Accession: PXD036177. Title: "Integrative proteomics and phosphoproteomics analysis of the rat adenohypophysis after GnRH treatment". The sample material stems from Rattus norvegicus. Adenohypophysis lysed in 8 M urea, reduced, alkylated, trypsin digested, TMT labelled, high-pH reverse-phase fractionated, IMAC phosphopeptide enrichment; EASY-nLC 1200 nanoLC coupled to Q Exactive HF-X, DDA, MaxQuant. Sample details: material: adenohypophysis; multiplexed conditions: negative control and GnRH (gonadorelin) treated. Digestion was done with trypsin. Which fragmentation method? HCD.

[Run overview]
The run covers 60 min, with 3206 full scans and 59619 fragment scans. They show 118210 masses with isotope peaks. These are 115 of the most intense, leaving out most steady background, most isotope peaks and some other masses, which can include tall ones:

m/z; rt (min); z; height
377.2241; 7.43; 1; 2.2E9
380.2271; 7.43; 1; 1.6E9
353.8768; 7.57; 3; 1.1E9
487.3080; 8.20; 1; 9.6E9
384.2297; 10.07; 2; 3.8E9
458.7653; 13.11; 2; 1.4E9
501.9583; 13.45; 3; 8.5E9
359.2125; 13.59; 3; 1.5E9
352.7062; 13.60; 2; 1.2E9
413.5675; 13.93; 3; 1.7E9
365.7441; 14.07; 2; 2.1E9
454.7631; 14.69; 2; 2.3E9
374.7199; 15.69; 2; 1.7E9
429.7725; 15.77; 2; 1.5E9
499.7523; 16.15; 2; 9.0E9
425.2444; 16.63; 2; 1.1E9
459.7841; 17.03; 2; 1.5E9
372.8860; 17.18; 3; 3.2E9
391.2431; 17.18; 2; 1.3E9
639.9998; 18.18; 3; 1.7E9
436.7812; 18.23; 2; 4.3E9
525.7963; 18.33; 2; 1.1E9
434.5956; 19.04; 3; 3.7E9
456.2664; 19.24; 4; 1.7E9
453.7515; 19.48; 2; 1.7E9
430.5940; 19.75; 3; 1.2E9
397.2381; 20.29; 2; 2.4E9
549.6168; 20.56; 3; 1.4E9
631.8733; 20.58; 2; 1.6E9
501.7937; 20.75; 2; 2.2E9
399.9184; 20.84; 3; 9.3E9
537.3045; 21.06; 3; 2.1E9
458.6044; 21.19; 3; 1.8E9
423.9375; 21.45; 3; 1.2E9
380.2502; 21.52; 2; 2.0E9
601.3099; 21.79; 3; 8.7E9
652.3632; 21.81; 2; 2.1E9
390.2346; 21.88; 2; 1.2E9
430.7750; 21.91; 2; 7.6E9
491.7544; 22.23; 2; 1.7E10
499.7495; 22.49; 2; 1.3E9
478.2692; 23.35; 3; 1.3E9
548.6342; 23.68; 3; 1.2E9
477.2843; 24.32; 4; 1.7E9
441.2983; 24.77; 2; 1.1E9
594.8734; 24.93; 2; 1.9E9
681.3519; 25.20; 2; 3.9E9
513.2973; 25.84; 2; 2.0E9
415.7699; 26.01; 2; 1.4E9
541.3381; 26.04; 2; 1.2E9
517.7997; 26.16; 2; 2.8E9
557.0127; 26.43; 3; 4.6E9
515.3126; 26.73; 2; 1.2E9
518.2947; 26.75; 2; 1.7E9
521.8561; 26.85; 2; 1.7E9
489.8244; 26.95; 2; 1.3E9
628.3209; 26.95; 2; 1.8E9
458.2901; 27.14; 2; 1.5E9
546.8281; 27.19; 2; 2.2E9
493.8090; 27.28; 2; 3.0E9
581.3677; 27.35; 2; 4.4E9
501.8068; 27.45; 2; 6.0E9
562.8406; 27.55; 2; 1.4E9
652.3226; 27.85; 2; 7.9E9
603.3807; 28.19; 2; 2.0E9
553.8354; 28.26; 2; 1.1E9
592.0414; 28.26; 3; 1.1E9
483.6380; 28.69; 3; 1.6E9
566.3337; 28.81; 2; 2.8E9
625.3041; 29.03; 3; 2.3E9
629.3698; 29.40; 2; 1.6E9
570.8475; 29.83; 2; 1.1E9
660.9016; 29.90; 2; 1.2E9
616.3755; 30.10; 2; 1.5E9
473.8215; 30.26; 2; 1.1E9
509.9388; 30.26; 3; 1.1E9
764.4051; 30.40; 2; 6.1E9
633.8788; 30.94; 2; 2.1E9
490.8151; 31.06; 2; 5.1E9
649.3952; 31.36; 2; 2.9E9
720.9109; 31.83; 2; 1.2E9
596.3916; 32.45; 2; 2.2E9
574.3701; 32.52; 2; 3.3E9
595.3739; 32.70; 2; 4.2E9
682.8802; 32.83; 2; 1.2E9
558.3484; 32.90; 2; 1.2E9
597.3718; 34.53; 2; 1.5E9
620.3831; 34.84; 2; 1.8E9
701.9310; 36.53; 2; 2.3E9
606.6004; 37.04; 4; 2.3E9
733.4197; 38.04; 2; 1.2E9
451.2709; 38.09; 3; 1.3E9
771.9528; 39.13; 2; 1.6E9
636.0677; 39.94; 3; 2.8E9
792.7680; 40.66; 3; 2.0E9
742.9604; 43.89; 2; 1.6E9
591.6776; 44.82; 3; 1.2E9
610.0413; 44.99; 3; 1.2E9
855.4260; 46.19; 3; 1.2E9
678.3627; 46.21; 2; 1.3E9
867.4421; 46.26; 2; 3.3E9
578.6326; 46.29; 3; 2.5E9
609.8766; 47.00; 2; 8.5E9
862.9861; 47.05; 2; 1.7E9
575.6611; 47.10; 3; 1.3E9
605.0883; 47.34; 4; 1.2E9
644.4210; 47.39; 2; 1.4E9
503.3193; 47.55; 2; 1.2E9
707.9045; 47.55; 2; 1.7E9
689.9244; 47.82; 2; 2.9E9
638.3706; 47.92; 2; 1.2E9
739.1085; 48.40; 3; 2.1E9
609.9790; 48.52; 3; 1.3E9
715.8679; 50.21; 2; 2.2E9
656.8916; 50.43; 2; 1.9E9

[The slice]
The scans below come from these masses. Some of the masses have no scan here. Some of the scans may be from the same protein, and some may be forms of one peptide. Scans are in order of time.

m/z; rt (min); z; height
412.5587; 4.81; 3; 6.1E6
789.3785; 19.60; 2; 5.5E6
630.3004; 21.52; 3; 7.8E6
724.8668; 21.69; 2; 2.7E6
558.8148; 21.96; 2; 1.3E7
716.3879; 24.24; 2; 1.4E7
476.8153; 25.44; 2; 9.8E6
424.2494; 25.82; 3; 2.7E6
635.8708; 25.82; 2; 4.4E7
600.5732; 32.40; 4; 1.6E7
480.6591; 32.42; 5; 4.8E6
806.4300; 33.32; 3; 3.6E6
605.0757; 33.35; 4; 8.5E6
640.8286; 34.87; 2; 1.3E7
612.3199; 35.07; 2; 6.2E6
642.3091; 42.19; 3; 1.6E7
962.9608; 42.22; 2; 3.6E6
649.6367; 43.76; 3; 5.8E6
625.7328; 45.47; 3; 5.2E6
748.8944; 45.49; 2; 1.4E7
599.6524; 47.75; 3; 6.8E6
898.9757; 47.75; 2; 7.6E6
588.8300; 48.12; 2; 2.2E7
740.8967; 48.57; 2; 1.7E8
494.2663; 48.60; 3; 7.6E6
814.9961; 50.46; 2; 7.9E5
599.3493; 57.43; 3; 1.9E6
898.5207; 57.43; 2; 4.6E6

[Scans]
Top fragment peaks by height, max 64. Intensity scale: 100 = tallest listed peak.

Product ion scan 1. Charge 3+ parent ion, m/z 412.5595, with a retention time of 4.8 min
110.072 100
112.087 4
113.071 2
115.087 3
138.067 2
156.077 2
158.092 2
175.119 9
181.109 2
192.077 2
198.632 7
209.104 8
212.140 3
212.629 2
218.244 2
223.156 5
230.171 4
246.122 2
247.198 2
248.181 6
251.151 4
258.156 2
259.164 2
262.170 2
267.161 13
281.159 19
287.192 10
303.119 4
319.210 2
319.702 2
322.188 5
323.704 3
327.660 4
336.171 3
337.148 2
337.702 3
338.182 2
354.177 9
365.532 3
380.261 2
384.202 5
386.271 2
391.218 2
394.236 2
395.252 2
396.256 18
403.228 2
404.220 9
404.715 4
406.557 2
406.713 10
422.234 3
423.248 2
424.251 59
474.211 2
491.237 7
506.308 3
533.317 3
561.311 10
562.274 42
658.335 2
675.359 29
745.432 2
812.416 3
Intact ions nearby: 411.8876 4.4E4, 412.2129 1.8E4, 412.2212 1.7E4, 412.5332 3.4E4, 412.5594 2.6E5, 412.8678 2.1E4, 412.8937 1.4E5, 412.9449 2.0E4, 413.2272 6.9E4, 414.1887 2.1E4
Hits:
#1 (+229.16)-GHHLAH(+15.99)YR, probability 30%
Fragment assignments: 110.072 [imm H]; 424.251 [b2]; 562.274 [y4]; 675.359 [y5]; 281.159 [b3^2]; 396.256 [a2]; 287.192 [b1]; 406.713 [y6^2]; 561.311 [b3]; 175.119 [y1]; 491.237 [y3]; 223.156 [int. HL-CO]; 322.188 [int. HLA]; 112.087 [imm R-NH3]; 230.171 [whole tag]; 251.151 [int. HL]; 533.317 [a3]; 337.702 [b4^2]; 812.416 [y6]; 406.557 [precursor-H2O^3]; 212.629 [b2^2]; 338.182 [y2]; 158.092 [y1-NH3]; 246.122 [y3^2]; 745.432 [b5]; 658.335 [y5-NH3]; 474.211 [y3-NH3]

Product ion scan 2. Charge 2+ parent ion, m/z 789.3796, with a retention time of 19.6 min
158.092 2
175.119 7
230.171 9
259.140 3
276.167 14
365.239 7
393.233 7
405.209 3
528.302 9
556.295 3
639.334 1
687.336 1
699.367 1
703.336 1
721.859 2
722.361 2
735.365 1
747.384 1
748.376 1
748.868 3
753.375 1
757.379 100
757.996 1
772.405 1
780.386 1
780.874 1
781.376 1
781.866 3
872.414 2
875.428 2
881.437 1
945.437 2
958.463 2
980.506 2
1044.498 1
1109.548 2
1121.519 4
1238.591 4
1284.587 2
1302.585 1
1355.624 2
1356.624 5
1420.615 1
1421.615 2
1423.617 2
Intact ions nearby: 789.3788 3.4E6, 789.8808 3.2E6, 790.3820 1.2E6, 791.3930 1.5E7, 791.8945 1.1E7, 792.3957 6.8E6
Hits:
#1 (+229.16)-YYM(+15.99)NQVEETR, probability 99%
Fragment assignments: 757.379 [precursor-CH4SO^2]; 276.167 [y2]; 230.171 [whole tag]; 528.302 [a2]; 175.119 [y1]; 393.233 [b1]; 365.239 [a1]; 1121.519 [y9-CH4SO]; 1238.591 [b8-CH4SO]; 259.140 [y2-NH3]; 556.295 [b2]; 405.209 [y3]; 1109.548 [b7-CH4SO]; 980.506 [b6-CH4SO]; 958.463 [y8-CH4SO]; 1284.587 [b8-H2O]; 875.428 [y7]; 945.437 [b5]; 158.092 [y1-NH3]; 881.437 [b5-CH4SO]; 781.376 [precursor-NH3^2+i]; 1302.585 [b8]; 780.874 [precursor-NH3^2]; 753.375 [b4-CH4SO]; 703.336 [b3]; 1044.498 [b6]; 639.334 [b3-CH4SO]

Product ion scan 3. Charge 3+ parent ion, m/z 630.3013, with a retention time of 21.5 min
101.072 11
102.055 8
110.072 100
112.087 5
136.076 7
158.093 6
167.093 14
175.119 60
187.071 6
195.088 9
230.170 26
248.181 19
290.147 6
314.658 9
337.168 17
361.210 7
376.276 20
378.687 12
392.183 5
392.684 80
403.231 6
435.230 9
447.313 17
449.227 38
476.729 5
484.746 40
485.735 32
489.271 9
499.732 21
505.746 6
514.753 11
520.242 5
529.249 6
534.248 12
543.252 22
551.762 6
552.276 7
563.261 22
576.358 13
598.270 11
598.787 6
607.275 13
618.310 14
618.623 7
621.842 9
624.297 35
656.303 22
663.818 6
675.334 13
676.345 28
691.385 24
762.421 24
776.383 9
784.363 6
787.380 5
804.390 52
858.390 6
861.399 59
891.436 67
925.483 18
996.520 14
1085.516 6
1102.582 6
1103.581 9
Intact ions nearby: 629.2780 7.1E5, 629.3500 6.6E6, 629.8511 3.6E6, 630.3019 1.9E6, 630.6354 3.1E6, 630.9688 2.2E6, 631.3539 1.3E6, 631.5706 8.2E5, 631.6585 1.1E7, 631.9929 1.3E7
Hits:
#1 (+229.16)-MQEGEGHSQLC(+57.02)LDR, probability 99%
Fragment assignments: 110.072 [imm H]; 891.436 [y7]; 175.119 [y1]; 861.399 [b6]; 624.297 [precursor-H2O^3]; 676.345 [y5]; 230.170 [whole tag]; 543.252 [b8^2]; 563.261 [y4]; 499.732 [b7^2]; 618.310 [b3]; 167.093 [int. GH-CO]; 675.334 [b4]; 607.275 [b9^2]; 534.248 [b8-H2O^2]; 514.753 [y8^2]; 101.072 [imm Q]; 598.270 [b9-H2O^2]; 195.088 [int. GH]; 489.271 [b2]; 102.055 [imm E]; 361.210 [b1]; 158.093 [y1-NH3]; 1085.516 [y9]; 290.147 [y2]; 663.818 [b10^2]; 403.231 [y3]; 505.746 [y8-H2O^2]; 187.071 [int. EG]; 112.087 [imm R-NH3]; 787.380 [y6-NH3]

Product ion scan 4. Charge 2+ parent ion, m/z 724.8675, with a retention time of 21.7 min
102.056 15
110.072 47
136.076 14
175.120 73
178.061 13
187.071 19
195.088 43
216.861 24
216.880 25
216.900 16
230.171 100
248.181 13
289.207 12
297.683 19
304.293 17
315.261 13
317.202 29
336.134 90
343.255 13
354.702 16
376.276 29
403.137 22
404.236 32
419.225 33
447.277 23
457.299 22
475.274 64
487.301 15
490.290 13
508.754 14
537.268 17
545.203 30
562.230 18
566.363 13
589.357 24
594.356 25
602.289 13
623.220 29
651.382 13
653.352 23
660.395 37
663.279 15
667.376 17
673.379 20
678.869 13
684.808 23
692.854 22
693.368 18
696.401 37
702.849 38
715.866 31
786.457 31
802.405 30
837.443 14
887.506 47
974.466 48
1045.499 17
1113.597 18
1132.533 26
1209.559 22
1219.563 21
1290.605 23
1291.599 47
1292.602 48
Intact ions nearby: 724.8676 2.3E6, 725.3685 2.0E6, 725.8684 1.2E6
Hits: unknown

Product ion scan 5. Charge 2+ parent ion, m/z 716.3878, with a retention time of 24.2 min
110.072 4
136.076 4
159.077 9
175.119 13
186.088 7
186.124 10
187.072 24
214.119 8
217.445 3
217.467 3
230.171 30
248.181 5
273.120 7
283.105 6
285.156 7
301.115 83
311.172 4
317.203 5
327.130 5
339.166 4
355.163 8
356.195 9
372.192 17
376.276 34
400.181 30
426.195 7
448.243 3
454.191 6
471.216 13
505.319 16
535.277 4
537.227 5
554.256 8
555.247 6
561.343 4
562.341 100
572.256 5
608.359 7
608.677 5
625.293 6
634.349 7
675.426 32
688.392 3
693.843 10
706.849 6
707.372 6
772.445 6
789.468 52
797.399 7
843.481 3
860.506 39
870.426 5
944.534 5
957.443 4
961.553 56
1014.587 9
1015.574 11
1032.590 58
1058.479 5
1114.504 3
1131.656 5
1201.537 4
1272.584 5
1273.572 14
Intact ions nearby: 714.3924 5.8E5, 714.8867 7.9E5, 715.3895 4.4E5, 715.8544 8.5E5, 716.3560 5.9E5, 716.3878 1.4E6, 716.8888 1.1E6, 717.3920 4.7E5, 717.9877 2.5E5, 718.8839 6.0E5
Hits:
#1 DANVATANLGEK(+229.16), probability 99%
Fragment assignments: 562.341 [y3]; 301.115 [b3]; 1032.590 [y8]; 961.553 [y7]; 789.468 [y5]; 860.506 [y6]; 376.276 [y1]; 675.426 [y4]; 400.181 [b4]; 230.171 [whole tag]; 187.072 [b2]; 505.319 [y2]; 471.216 [b5]; 186.124 [int. NV-CO]; 356.195 [int. ANVA]; 1014.587 [y8-H2O]; 159.077 [a2]; 214.119 [int. NV]; 554.256 [b6-H2O]; 273.120 [a3]; 285.156 [int. ANV]; 186.088 [int. AN]; 454.191 [b5-NH3]; 772.445 [y5-NH3]; 283.105 [b3-H2O]; 625.293 [b7-H2O]; 555.247 [b6-NH3]; 870.426 [b9]; 944.534 [y7-NH3]; 1131.656 [y9]; 843.481 [y6-NH3]

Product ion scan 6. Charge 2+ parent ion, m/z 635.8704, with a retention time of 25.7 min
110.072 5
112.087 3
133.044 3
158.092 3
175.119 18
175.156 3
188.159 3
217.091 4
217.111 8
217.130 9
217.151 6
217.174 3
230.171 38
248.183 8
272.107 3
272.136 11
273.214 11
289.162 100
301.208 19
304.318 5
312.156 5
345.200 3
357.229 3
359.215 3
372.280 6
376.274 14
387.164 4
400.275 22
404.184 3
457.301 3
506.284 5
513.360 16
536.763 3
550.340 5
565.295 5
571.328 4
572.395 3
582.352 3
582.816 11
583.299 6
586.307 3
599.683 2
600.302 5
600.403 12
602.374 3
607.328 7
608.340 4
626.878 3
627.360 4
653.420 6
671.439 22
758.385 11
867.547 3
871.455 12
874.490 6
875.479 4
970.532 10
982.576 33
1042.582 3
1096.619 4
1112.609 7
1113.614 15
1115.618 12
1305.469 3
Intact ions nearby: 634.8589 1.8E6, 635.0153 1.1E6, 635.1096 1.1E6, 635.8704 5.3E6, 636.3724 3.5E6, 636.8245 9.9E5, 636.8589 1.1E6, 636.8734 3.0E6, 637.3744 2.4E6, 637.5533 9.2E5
Hits:
#1 (+229.16)-AVISAPVDNR, probability 99%
Fragment assignments: 289.162 [y2]; 230.171 [whole tag]; 982.576 [b8]; 400.275 [b2]; 301.208 [b1]; 175.119 [y1]; 513.360 [b3]; 871.455 [y8]; 273.214 [a1]; 758.385 [y7]; 272.136 [y2-NH3]; 970.532 [y9]; 653.420 [b5-H2O]; 372.280 [a2]; 312.156 [int. PVD]; 387.164 [y3-NH3]; 627.360 [precursor-NH3^2]; 1096.619 [b9]; 158.092 [y1-NH3]; 867.547 [b7]; 112.087 [imm R-NH3]; 404.184 [y3]

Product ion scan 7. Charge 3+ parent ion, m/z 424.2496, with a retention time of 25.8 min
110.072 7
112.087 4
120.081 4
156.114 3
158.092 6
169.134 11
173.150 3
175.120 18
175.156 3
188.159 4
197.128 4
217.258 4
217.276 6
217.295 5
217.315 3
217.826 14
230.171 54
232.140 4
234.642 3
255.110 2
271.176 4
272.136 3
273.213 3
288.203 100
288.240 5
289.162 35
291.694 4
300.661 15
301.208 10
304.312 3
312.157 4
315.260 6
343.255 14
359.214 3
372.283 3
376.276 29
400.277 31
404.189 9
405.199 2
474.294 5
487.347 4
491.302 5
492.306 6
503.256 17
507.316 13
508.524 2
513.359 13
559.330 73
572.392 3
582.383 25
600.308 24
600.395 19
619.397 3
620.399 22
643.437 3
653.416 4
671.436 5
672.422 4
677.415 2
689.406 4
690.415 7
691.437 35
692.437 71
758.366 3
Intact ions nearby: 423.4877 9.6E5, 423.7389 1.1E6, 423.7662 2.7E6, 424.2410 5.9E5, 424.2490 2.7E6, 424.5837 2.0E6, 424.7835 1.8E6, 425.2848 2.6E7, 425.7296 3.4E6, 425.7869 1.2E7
The same neutral mass as scan 6, at another charge and at about the same time. Shared peaks include that scan's b1, b2, b3, y1, y2 and y3.
Hits:
#1 (+229.16)-AVISAPVDNR, probability 99%
Fragment assignments: 230.171 [whole tag]; 289.162 [y2]; 400.277 [b2]; 582.383 [b4-H2O]; 600.308 [y5]; 600.395 [b4]; 175.120 [y1]; 503.256 [y4]; 300.661 [y5^2]; 513.359 [b3]; 301.208 [b1]; 404.189 [y3]; 158.092 [y1-NH3]; 671.436 [b5]; 312.157 [int. PVD]; 112.087 [imm R-NH3]; 653.416 [b5-H2O]; 643.437 [a5]; 272.136 [y2-NH3]; 758.366 [y7]; 273.213 [a1]; 372.283 [a2]

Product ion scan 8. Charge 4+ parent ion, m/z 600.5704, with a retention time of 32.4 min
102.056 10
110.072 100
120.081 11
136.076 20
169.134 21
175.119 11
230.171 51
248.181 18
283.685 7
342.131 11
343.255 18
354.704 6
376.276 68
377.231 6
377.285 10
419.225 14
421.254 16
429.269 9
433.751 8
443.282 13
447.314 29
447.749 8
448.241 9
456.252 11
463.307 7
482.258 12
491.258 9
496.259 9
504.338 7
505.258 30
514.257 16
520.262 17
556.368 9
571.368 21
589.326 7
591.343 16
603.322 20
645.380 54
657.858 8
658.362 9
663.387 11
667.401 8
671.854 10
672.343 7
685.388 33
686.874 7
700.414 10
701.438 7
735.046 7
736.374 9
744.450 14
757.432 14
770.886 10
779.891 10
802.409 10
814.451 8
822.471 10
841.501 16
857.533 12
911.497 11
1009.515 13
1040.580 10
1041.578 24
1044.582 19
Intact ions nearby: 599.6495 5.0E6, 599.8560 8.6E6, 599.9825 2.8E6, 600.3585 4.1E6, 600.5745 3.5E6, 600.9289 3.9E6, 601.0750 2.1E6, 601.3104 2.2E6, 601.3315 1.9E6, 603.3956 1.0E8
Hits:
#1 (+229.16)-LLDEGHDPVHESPVDT(-18.01)AK(+229.16), probability 55%
#2 (+229.16)-LLDEGHDPVHESPVD(-18.01)TAK(+229.16), probability 35%
The fragments leave the site open.
Fragment assignments (top candidate): 110.072 [imm H]; 376.276 [y1]; 645.380 [y4]; 230.171 [whole tag]; 505.258 [b7^2]; 447.314 [y2]; 571.368 [b3]; 603.322 [b9^2]; 343.255 [b1]; 520.262 [b12^3]; 841.501 [y6]; 421.254 [y6^2]; 757.432 [b5]; 744.450 [y5]; 1009.515 [b7]; 911.497 [y7-NH3]; 456.252 [y7-NH3^2]; 779.891 [b12^2]; 770.886 [b12-H2O^2]; 671.854 [b10^2]; 700.414 [b4]; 102.056 [imm E]; 496.259 [b7-H2O^2]; 491.258 [b11^3]; 736.374 [b11^2]; 448.241 [b10^3]; 447.749 [b6^2]; 686.874 [y11-H2O^2]

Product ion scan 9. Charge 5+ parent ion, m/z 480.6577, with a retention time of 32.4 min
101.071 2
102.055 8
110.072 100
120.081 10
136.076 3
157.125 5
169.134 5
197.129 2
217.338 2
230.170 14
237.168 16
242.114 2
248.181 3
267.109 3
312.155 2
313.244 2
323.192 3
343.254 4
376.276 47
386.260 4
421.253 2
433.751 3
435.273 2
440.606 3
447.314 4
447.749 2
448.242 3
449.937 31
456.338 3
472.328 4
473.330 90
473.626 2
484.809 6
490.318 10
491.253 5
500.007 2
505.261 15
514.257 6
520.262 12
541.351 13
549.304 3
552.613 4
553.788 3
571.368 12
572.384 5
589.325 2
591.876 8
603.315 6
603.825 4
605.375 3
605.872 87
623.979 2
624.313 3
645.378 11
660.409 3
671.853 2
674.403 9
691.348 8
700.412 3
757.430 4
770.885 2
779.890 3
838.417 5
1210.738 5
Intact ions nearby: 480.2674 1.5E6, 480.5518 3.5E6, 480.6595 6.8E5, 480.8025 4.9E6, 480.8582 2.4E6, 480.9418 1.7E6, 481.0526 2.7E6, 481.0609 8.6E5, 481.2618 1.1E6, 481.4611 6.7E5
Hits:
#1 (+229.16)-LLDEGHDPVHESPVDT(-18.01)AK(+229.16), probability 55%
#2 (+229.16)-LLDEGHDPVHESPVD(-18.01)TAK(+229.16), probability 35%
The fragments leave the site open.
Fragment assignments (top candidate): 110.072 [imm H]; 376.276 [y1]; 505.261 [b7^2]; 230.170 [whole tag]; 520.262 [b12^3]; 571.368 [b3]; 645.378 [y4]; 102.055 [imm E]; 491.253 [b11^3]; 757.430 [b5]; 343.254 [b1]; 447.314 [y2]; 552.613 [b13^3]; 448.242 [b10^3]; 624.313 [b15^3+i]; 553.788 [b8^2]; 456.338 [b2]; 323.192 [y4^2]; 779.890 [b12^2]; 700.412 [b4]; 447.749 [b6^2]; 312.155 [int. DPV]; 421.253 [y6^2]; 623.979 [b15^3]; 770.885 [b12-H2O^2]; 671.853 [b10^2]

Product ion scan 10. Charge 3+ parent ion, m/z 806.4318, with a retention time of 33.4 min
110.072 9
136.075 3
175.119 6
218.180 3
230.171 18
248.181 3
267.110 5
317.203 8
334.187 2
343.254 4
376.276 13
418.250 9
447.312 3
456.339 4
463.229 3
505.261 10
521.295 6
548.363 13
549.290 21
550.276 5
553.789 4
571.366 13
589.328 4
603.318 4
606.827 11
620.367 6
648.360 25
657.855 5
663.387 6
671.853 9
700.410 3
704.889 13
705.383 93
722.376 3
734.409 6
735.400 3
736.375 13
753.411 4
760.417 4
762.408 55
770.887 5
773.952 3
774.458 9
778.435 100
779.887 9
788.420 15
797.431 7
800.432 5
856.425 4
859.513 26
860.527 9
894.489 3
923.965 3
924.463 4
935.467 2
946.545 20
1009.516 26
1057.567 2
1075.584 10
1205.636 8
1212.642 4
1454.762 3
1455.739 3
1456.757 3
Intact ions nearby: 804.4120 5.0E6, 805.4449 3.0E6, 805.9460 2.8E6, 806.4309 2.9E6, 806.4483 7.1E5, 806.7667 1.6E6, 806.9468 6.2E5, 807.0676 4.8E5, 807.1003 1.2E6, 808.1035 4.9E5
Hits:
#1 (+229.16)-LLDEGHDPVHESPVDTAK(+229.16), probability 99%
Fragment assignments: 762.408 [y12^2]; 1009.516 [b7]; 859.513 [y6]; 946.545 [y7]; 230.171 [whole tag]; 571.366 [b3]; 736.375 [b11^2]; 376.276 [y1]; 704.889 [y11^2]; 548.363 [y3]; 606.827 [y9^2]; 505.261 [b7^2]; 1075.584 [y8]; 779.887 [b12^2]; 110.072 [imm H]; 671.853 [b10^2]; 1205.636 [b9]; 663.387 [y4]; 800.432 [precursor-H2O^3]; 267.110 [int. HE]; 770.887 [b12-H2O^2]; 553.789 [b8^2]; 603.318 [b9^2]; 1212.642 [y9]; 343.254 [b1]; 924.463 [y15^2+i]; 456.339 [b2]; 700.410 [b4]; 894.489 [b6]; 923.965 [y15^2]; 463.229 [int. PVHE]; 447.312 [y2]; 935.467 [b15^2]; 334.187 [int. PVH]; 1057.567 [y8-H2O]

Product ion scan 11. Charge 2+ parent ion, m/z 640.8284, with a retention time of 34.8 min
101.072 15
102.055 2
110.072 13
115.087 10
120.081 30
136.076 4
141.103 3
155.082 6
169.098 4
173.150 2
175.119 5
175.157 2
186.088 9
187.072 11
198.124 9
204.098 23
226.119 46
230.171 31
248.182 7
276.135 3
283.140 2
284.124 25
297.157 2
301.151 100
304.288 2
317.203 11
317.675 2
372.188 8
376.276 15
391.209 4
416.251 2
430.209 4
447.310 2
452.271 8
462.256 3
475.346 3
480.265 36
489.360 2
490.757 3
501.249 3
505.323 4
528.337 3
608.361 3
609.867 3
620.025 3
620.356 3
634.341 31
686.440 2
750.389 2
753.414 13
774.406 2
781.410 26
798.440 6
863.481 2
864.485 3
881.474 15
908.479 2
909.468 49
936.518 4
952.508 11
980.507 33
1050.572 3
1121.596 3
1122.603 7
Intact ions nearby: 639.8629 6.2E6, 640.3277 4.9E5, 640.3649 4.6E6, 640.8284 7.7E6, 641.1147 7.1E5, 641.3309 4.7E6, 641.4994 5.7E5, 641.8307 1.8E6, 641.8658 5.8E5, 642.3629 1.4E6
Hits:
#1 (+229.16)-SYPGFQAPQG, probability 99%
Fragment assignments: 301.151 [y3]; 909.468 [b6]; 226.119 [int. PQ]; 480.265 [b2]; 980.507 [b7]; 634.341 [b4]; 230.171 [whole tag]; 120.081 [imm F]; 781.410 [b5]; 284.124 [y3-NH3]; 204.098 [y2]; 101.072 [imm Q]; 881.474 [a6]; 753.414 [a5]; 187.072 [y2-NH3]; 952.508 [a7]; 317.203 [b1]; 186.088 [y2-H2O]; 198.124 [int. PQ-CO]; 452.271 [a2]; 372.188 [y4]; 155.082 [int. PG]; 430.209 [int. PGFQ]; 169.098 [int. AP]; 136.076 [imm Y]; 141.103 [int. AP-CO]; 276.135 [int. FQ]; 462.256 [b2-H2O]; 501.249 [int. PGFQA]; 297.157 [int. QAP]; 283.140 [y3-H2O]

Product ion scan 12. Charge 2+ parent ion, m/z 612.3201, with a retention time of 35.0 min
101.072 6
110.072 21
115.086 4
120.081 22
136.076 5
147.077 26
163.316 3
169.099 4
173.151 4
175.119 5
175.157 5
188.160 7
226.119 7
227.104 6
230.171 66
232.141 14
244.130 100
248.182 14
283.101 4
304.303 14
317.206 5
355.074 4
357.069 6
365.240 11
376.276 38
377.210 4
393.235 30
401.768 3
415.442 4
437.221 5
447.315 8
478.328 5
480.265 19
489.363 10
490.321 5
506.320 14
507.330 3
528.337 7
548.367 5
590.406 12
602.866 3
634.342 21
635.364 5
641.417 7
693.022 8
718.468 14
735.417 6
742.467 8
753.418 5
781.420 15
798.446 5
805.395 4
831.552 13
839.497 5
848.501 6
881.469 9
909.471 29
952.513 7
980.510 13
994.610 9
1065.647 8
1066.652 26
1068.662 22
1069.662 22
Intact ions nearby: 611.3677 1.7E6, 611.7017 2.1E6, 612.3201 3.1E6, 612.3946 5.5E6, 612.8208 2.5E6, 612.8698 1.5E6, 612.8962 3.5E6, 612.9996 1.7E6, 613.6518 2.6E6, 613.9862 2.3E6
Compared with scan 11, the neutral mass is about 57.02 Da lighter. Shared peaks include scan 11's b1, b2, b4, b5, b6 and b7. Shifted by that mass: that scan's y2 to 147.077 (y1 here), y3 to 244.130 (y2 here).
Hits:
#1 (+229.16)-SYPGFQAPQ, probability 99%
Fragment assignments: 244.130 [y2]; 230.171 [whole tag]; 909.471 [b6]; 147.077 [y1]; 120.081 [imm F]; 634.342 [b4]; 480.265 [b2]; 781.420 [b5]; 980.510 [b7]; 881.469 [a6]; 226.119 [y2-H2O]; 952.513 [a7]; 101.072 [imm Q]; 227.104 [y2-NH3]; 136.076 [imm Y]; 317.206 [b1]; 753.418 [a5]

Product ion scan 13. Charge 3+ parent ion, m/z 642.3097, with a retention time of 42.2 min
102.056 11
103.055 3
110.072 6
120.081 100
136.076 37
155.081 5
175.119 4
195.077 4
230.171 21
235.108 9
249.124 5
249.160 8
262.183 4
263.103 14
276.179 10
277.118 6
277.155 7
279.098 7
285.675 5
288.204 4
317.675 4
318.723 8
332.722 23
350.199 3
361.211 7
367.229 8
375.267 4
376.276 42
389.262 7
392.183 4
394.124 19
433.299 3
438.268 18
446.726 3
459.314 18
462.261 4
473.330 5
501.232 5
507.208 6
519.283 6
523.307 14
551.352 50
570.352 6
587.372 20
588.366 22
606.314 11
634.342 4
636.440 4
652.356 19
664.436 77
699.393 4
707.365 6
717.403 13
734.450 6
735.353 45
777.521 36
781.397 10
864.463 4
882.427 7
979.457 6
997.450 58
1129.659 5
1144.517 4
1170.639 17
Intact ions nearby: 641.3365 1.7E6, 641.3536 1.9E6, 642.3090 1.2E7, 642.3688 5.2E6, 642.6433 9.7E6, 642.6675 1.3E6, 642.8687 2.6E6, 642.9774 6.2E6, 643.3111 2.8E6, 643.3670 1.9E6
Hits:
#1 (+229.16)-MTGSEFDFEEM(+15.99)K(+229.16), probability 99%
Fragment assignments: 120.081 [imm F]; 997.450 [b7]; 735.353 [b5]; 376.276 [y1]; 230.171 [whole tag]; 652.356 [y3]; 459.314 [y2-CH4SO]; 523.307 [y2]; 717.403 [y4-CH4SO]; 102.056 [imm E]; 606.314 [b4]; 781.397 [y4]; 882.427 [b6]; 361.211 [b1]; 707.365 [a5]; 519.283 [b3]; 317.675 [y3-H2O^2]; 1144.517 [b8]; 462.261 [b2]; 634.342 [y3-H2O]; 864.463 [y5-CH4SO]

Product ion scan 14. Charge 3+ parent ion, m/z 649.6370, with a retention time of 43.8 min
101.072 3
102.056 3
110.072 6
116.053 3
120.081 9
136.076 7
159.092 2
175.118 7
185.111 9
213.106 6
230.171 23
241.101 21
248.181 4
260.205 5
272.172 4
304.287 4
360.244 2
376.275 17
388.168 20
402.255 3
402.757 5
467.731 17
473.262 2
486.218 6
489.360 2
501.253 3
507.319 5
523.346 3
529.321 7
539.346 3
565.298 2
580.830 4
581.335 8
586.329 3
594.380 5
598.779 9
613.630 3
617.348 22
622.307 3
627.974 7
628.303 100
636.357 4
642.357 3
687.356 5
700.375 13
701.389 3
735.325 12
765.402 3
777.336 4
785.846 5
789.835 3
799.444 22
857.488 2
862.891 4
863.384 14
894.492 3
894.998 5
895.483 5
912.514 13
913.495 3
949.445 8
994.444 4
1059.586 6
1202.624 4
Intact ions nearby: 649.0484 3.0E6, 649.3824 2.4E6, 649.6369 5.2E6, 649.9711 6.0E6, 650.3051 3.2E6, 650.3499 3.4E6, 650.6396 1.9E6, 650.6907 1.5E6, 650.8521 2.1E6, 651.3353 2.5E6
Hits:
#1 (+229.16)-M(+15.99)TGSEFDFEEMK(+229.16), carrying a sodium ion in place of a proton (+21.982 Da) at an undetermined site, probability 90%
Fragment assignments: 628.303 [precursor-CH4SO^3]; 230.171 [whole tag]; 376.275 [y1]; 467.731 [y5^2]; 735.325 [y10^2]; 120.081 [imm F]; 598.779 [y7^2]; 949.445 [b7-CH4SO]; 507.319 [y2]; 785.846 [y11^2]; 687.356 [b5-CH4SO]; 777.336 [y11-NH3^2]; 636.357 [y3]; 622.307 [b4]; 102.056 [imm E]

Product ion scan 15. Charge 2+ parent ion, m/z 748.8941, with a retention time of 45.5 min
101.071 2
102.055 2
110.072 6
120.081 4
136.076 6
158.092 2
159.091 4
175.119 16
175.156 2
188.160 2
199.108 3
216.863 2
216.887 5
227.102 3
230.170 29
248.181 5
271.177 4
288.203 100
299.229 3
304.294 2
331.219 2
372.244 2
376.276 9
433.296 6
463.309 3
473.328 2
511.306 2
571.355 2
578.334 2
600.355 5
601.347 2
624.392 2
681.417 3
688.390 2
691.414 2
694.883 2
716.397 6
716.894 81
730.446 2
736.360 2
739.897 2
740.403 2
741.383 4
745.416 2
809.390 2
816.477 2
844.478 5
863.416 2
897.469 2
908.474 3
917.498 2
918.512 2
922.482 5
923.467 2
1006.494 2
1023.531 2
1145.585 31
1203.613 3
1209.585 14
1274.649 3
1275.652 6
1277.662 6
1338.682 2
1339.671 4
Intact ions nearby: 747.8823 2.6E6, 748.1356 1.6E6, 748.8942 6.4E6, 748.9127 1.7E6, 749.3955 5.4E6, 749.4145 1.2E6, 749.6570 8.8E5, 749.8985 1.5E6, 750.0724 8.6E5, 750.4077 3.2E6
Hits:
#1 (+229.16)-PM(+15.99)TLGYWDIR, probability 99%
Fragment assignments: 288.203 [y2]; 716.894 [precursor-CH4SO^2]; 1145.585 [b8-CH4SO]; 230.170 [whole tag]; 175.119 [y1]; 1209.585 [b8]; 136.076 [imm Y]; 922.482 [y7]; 844.478 [b6-CH4SO]; 271.177 [y2-NH3]; 159.091 [imm W]; 908.474 [b6]; 681.417 [b5-CH4SO]; 299.229 [a1]; 624.392 [b4-CH4SO]; 688.390 [b4]; 809.390 [y6]; 158.092 [y1-NH3]; 745.416 [b5]; 1023.531 [y8]; 740.403 [precursor-H2O^2+i]; 511.306 [b3-CH4SO]; 1006.494 [y8-NH3]; 739.897 [precursor-H2O^2]

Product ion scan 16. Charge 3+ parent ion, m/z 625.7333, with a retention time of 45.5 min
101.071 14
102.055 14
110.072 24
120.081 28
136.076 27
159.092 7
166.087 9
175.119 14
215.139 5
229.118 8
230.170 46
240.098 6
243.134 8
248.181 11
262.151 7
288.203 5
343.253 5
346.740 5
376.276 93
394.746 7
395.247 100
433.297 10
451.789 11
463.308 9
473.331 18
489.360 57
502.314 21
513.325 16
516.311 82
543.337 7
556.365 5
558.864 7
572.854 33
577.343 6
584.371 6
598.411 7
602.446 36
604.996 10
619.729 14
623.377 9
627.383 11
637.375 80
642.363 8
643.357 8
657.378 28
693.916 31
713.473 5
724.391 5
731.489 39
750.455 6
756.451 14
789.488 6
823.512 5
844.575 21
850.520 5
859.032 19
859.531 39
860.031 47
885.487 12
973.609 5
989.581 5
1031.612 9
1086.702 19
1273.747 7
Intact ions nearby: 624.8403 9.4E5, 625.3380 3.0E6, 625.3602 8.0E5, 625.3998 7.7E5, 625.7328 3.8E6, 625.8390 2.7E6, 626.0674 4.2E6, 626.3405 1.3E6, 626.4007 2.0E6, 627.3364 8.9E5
Hits:
#1 (+229.16)-K(+229.16)SDLEIELLK(+229.16), probability 99%
Fragment assignments: 395.247 [b3^2]; 376.276 [y1]; 516.311 [b5^2]; 637.375 [b7^2]; 489.360 [y2]; 230.170 [whole tag]; 731.489 [y4]; 602.446 [y3]; 572.854 [b6^2]; 693.916 [b8^2]; 844.575 [y5]; 1086.702 [y7]; 102.055 [imm E]; 619.729 [precursor-H2O^3]; 451.789 [b4^2]; 1031.612 [b5]; 243.134 [int. LE]; 229.118 [int. DL]; 1273.747 [b7]; 789.488 [b3]; 750.455 [b9^2]; 215.139 [int. LE-CO]; 973.609 [y6]; 713.473 [y4-H2O]

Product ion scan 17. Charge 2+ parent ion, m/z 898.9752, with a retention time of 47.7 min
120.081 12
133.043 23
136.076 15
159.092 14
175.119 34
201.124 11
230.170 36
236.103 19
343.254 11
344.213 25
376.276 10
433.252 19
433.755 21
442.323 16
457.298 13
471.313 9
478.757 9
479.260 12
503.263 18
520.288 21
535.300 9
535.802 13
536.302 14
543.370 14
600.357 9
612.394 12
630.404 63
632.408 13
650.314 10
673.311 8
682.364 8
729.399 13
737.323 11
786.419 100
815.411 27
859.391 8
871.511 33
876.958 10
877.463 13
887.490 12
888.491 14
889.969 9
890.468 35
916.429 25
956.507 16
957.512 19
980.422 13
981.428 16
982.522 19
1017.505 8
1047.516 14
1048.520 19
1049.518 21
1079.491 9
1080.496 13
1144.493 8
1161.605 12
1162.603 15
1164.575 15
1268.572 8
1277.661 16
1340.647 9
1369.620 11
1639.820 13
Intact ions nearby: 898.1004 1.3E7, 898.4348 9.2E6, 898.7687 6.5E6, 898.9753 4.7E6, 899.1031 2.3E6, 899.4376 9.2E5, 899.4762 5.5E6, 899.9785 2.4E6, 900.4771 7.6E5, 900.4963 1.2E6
Hits:
#1 (+229.16)-NLNEDTTFLPFTR, probability 99%
Fragment assignments: 230.170 [whole tag]; 890.468 [precursor-NH3^2]; 175.119 [y1]; 815.411 [b5]; 344.213 [b1]; 520.288 [y4]; 503.263 [y4-NH3]; 1277.661 [b9]; 1164.575 [b8]; 457.298 [b2]; 120.081 [imm F]; 889.969 [precursor-H2O^2]; 1340.647 [y11]; 1017.505 [b7]
Looks chimeric with: (+229.16)-LVTSPC(+57.02)C(+57.02)IVTSTYGWTANM(+15.99)ER (3+, m/z 897.77): 442.323 [b2]; 543.370 [b3]; 630.404 [b4]; 737.323 [y6]; 887.490 [b6]; 980.422 [y8]; 1047.516 [b7]

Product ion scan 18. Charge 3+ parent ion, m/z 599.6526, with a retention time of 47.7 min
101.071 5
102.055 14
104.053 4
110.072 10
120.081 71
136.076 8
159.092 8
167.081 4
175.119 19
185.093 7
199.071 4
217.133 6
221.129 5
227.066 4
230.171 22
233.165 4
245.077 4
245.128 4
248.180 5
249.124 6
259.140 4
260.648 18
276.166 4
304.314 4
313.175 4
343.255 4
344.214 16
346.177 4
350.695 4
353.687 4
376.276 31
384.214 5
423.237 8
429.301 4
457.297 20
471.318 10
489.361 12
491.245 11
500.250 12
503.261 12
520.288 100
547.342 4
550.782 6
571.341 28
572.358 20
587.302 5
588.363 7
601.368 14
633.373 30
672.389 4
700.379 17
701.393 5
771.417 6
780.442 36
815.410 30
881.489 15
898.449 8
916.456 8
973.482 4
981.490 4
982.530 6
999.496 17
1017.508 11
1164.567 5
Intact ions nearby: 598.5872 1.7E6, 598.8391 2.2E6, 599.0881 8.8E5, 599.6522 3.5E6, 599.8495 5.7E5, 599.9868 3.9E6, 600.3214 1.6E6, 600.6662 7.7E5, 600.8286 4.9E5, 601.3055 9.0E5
Same neutral mass as scan 17, at another charge and at about the same time. Recurring here: that scan's b1, b2, b5, b7, b8, y1 and y4.
Hits:
#1 (+229.16)-NLNEDTTFLPFTR, probability 99%
Fragment assignments: 520.288 [y4]; 120.081 [imm F]; 780.442 [y6]; 633.373 [y5]; 815.410 [b5]; 571.341 [b3]; 230.171 [whole tag]; 457.297 [b2]; 175.119 [y1]; 260.648 [y4^2]; 700.379 [b4]; 999.496 [b7-H2O]; 344.214 [b1]; 881.489 [y7]; 102.055 [imm E]; 503.261 [y4-NH3]; 1017.508 [b7]; 423.237 [y3]; 898.449 [b6-H2O]; 916.456 [b6]; 982.530 [y8]; 249.124 [int. TF]; 217.133 [int. PF-CO]; 221.129 [int. TF-CO]; 1164.567 [b8]; 245.077 [int. ED]; 245.128 [int. PF]; 259.140 [y2-NH3]; 227.066 [int. ED-H2O]; 429.301 [a2]; 276.166 [y2]; 672.389 [a4]; 346.177 [int. PFT]

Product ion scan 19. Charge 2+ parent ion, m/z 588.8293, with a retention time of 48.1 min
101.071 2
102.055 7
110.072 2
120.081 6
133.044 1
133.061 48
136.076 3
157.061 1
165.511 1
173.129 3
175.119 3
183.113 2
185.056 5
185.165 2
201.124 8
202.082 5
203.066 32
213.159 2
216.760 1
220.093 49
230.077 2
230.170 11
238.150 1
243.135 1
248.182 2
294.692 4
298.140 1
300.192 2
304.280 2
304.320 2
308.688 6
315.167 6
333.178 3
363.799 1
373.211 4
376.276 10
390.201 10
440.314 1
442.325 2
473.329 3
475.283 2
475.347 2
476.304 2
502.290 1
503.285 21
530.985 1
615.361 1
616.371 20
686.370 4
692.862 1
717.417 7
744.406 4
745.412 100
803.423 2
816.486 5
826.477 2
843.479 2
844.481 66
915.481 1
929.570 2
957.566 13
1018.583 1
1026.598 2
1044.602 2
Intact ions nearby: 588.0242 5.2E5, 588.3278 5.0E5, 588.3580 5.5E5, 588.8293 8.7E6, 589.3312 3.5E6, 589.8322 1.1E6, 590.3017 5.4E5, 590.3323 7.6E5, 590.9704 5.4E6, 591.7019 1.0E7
Hits:
#1 (+229.16)-C(+57.02)IIEVLSN, probability 99%
Fragment assignments: 745.412 [b4]; 844.481 [b5]; 220.093 [y2]; 133.061 [y1]; 203.066 [y2-NH3]; 503.285 [b2]; 616.371 [b3]; 957.566 [b6]; 230.170 [whole tag]; 390.201 [b1]; 201.124 [int. LS]; 717.417 [a4]; 102.055 [imm E]; 315.167 [y3-H2O]; 202.082 [y2-H2O]; 816.486 [a5]; 173.129 [int. LS-CO]; 333.178 [y3]; 1044.602 [b7]; 185.165 [int. VL-CO]; 183.113 [int. LS-H2O]; 300.192 [int. VLS]; 213.159 [int. VL]; 826.477 [b5-H2O]; 929.570 [a6]; 133.044 [imm C(cam)]; 243.135 [int. IE]

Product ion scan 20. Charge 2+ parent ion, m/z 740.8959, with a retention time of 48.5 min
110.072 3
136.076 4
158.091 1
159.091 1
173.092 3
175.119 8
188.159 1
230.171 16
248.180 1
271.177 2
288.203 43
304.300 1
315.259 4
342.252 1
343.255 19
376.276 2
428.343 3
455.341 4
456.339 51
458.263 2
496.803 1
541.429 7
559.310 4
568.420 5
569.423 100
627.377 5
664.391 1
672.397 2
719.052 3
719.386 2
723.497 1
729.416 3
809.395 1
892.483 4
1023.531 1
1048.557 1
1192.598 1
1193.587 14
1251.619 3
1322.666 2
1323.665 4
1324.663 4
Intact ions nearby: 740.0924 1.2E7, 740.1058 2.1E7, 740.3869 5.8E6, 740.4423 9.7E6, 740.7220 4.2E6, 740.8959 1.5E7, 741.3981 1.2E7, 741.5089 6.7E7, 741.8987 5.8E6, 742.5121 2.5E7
Against scan 15, the neutral mass is about 16.00 Da lighter. Shared peaks include scan 15's y1, y2, y6 and y8. Moved by the same mass: scan 15's b4 to 672.397, b5 to 729.416, b6 to 892.483, b8 to 1193.587.
Hits:
#1 (+229.16)-PMTLGYWDIR, probability 99%
Fragment assignments: 288.203 [y2]; 230.171 [whole tag]; 1193.587 [b8]; 175.119 [y1]; 136.076 [imm Y]; 892.483 [b6]; 559.310 [b3]; 729.416 [b5]; 672.397 [b4]; 271.177 [y2-NH3]; 458.263 [b2]; 159.091 [imm W]; 809.395 [y6]; 158.091 [y1-NH3]; 1023.531 [y8]

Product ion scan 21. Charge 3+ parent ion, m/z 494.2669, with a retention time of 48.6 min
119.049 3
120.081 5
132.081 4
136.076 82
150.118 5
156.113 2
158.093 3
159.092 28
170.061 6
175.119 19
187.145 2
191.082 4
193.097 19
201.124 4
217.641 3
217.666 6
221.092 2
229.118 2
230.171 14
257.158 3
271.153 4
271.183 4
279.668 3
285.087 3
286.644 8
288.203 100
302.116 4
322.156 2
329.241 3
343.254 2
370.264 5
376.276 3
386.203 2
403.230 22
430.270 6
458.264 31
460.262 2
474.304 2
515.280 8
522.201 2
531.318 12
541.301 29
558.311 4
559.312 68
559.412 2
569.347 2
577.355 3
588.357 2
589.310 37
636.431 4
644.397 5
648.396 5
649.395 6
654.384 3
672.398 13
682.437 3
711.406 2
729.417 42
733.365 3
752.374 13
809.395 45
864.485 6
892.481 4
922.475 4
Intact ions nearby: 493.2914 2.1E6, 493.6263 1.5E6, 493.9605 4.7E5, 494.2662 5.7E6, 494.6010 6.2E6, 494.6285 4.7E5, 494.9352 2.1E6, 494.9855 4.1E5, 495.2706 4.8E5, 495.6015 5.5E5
Same neutral mass as scan 20, in a different charge state and at about the same time. Shared peaks include that scan's b2, b3, b4, b5, b6, y1, y2 and y6.
Hits:
#1 (+229.16)-PMTLGYWDIR, probability 99%
Fragment assignments: 288.203 [y2]; 136.076 [imm Y]; 559.312 [b3]; 809.395 [y6]; 729.417 [b5]; 589.310 [y4]; 458.264 [b2]; 541.301 [b3-H2O]; 159.092 [imm W]; 403.230 [y3]; 175.119 [y1]; 193.097 [int. GY-CO]; 230.171 [whole tag]; 672.398 [b4]; 752.374 [y5]; 531.318 [a3]; 286.644 [y4-NH3^2]; 864.485 [a6]; 430.270 [a2]; 644.397 [a4]; 892.481 [b6]; 302.116 [int. WD]; 201.124 [int. DI-CO]; 922.475 [y7]; 158.093 [y1-NH3]; 654.384 [b4-H2O]; 522.201 [int. GYWD]; 386.203 [y3-NH3]; 229.118 [int. DI]; 221.092 [int. GY]; 711.406 [b5-H2O]

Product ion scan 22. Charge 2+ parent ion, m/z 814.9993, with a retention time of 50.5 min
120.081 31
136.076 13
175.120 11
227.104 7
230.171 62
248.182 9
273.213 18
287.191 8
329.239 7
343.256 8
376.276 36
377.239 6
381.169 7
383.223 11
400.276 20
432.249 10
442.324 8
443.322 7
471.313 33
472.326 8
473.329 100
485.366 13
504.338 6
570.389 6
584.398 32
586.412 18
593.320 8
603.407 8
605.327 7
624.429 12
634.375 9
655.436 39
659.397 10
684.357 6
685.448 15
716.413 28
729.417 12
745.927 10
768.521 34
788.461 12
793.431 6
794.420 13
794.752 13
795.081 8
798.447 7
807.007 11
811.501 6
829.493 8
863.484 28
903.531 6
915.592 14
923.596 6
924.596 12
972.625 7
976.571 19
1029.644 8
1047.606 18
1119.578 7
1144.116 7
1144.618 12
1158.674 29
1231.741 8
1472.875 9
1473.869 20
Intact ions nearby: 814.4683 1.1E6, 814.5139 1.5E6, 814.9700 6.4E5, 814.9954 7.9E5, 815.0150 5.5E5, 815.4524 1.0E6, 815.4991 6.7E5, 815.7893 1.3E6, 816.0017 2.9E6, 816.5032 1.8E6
Hits:
#1 (+229.16)-VIC(+47.98)ILSHPIK(+229.16), probability 35%
#2 (+229.16)-LQLQGGITSITLR, probability 5%
More than one peptide fits the precursor and some of the fragments.
Fragment assignments (top candidate): 230.171 [whole tag]; 376.276 [y1]; 586.412 [y3]; 442.324 [b2]; 593.320 [b3]; 329.239 [b1]; 923.596 [y6]

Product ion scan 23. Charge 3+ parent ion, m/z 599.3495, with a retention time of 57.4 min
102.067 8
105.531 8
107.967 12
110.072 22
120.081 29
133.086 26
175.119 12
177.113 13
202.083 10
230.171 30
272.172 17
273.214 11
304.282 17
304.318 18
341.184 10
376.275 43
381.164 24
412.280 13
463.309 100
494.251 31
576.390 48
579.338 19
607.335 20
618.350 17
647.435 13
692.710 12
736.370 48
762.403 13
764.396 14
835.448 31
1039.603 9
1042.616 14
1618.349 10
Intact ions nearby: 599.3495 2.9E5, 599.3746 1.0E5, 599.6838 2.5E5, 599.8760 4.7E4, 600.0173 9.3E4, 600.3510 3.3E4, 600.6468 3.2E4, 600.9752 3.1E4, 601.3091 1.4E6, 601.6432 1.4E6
Hits:
#1 (+229.16)-C(+47.98)IIEVLSNALSK(+229.16), probability 90%
Fragment assignments: 463.309 [y2]; 736.370 [b4]; 576.390 [y3]; 376.275 [y1]; 494.251 [b2]; 835.448 [b5]; 230.171 [whole tag]; 381.164 [b1]; 607.335 [b3]; 579.338 [a3]; 647.435 [y4]; 202.083 [int. SN]

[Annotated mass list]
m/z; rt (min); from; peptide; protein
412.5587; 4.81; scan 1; (+229.16)-GHHLAH(+15.99)YR (only a guess); Chgb, if the peptide is right
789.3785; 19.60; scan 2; (+229.16)-YYM(+15.99)NQVEETR; Thop1
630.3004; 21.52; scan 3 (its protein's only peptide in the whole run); (+229.16)-MQEGEGHSQLC(+57.02)LDR; Gtf3c2 (rests on one peptide)
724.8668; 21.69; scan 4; unknown; -
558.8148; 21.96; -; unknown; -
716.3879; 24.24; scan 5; DANVATANLGEK(+229.16); Chgb
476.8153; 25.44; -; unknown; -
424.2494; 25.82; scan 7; (+229.16)-AVISAPVDNR; Chgb
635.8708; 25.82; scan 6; (+229.16)-AVISAPVDNR; Chgb
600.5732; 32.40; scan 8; (+229.16)-LLDEGHDPVHESPVDT(-18.01)AK(+229.16) (site uncertain); Chgb
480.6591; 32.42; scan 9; (+229.16)-LLDEGHDPVHESPVDT(-18.01)AK(+229.16) (site uncertain); Chgb
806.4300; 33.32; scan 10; (+229.16)-LLDEGHDPVHESPVDTAK(+229.16); Chgb
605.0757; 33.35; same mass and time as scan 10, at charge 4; (+229.16)-LLDEGHDPVHESPVDTAK(+229.16); Chgb
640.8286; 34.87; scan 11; (+229.16)-SYPGFQAPQG; Chgb
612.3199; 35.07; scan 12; (+229.16)-SYPGFQAPQ; Chgb
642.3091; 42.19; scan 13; (+229.16)-MTGSEFDFEEM(+15.99)K(+229.16); Gdi2
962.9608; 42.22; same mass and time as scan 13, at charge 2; (+229.16)-MTGSEFDFEEM(+15.99)K(+229.16); Gdi2
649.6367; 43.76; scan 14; (+229.16)-M(+15.99)TGSEFDFEEMK(+229.16) plus a sodium ion in place of a proton (+21.982 Da), site not determined; Gdi2
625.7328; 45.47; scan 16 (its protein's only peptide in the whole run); (+229.16)-K(+229.16)SDLEIELLK(+229.16); Fam107b (rests on one peptide)
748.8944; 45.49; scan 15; (+229.16)-PM(+15.99)TLGYWDIR; Gstm7 (or a close relative)
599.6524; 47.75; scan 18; (+229.16)-NLNEDTTFLPFTR; Thop1
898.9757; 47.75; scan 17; (+229.16)-NLNEDTTFLPFTR; Thop1
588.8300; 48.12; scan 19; (+229.16)-C(+57.02)IIEVLSN; Chgb
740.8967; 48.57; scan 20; (+229.16)-PMTLGYWDIR; Gstm7 (or a close relative)
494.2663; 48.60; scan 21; (+229.16)-PMTLGYWDIR; Gstm7 (or a close relative)
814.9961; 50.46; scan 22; (+229.16)-VIC(+47.98)ILSHPIK(+229.16) (only a guess); Gdi2, if the peptide is right
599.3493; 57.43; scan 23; (+229.16)-C(+47.98)IIEVLSNALSK(+229.16); Chgb
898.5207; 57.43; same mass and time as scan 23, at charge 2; (+229.16)-C(+47.98)IIEVLSNALSK(+229.16); Chgb

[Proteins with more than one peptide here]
- Scans 2, 17 and 18: 2 peptides of Thimet oligopeptidase (Thop1, P24155). These scans cover residues 181-193 and 339-348 of its 687 residues.
- Scans 5, 6, 7, 8, 9, 10, 11, 12, 19 and 23: 7 peptides of Secretogranin-1 (Chgb, O35314). These scans cover residues 17-26, 36-47, 311-322, 345-354 and 435-452 of its 675 residues. Scan 1 may belong here too.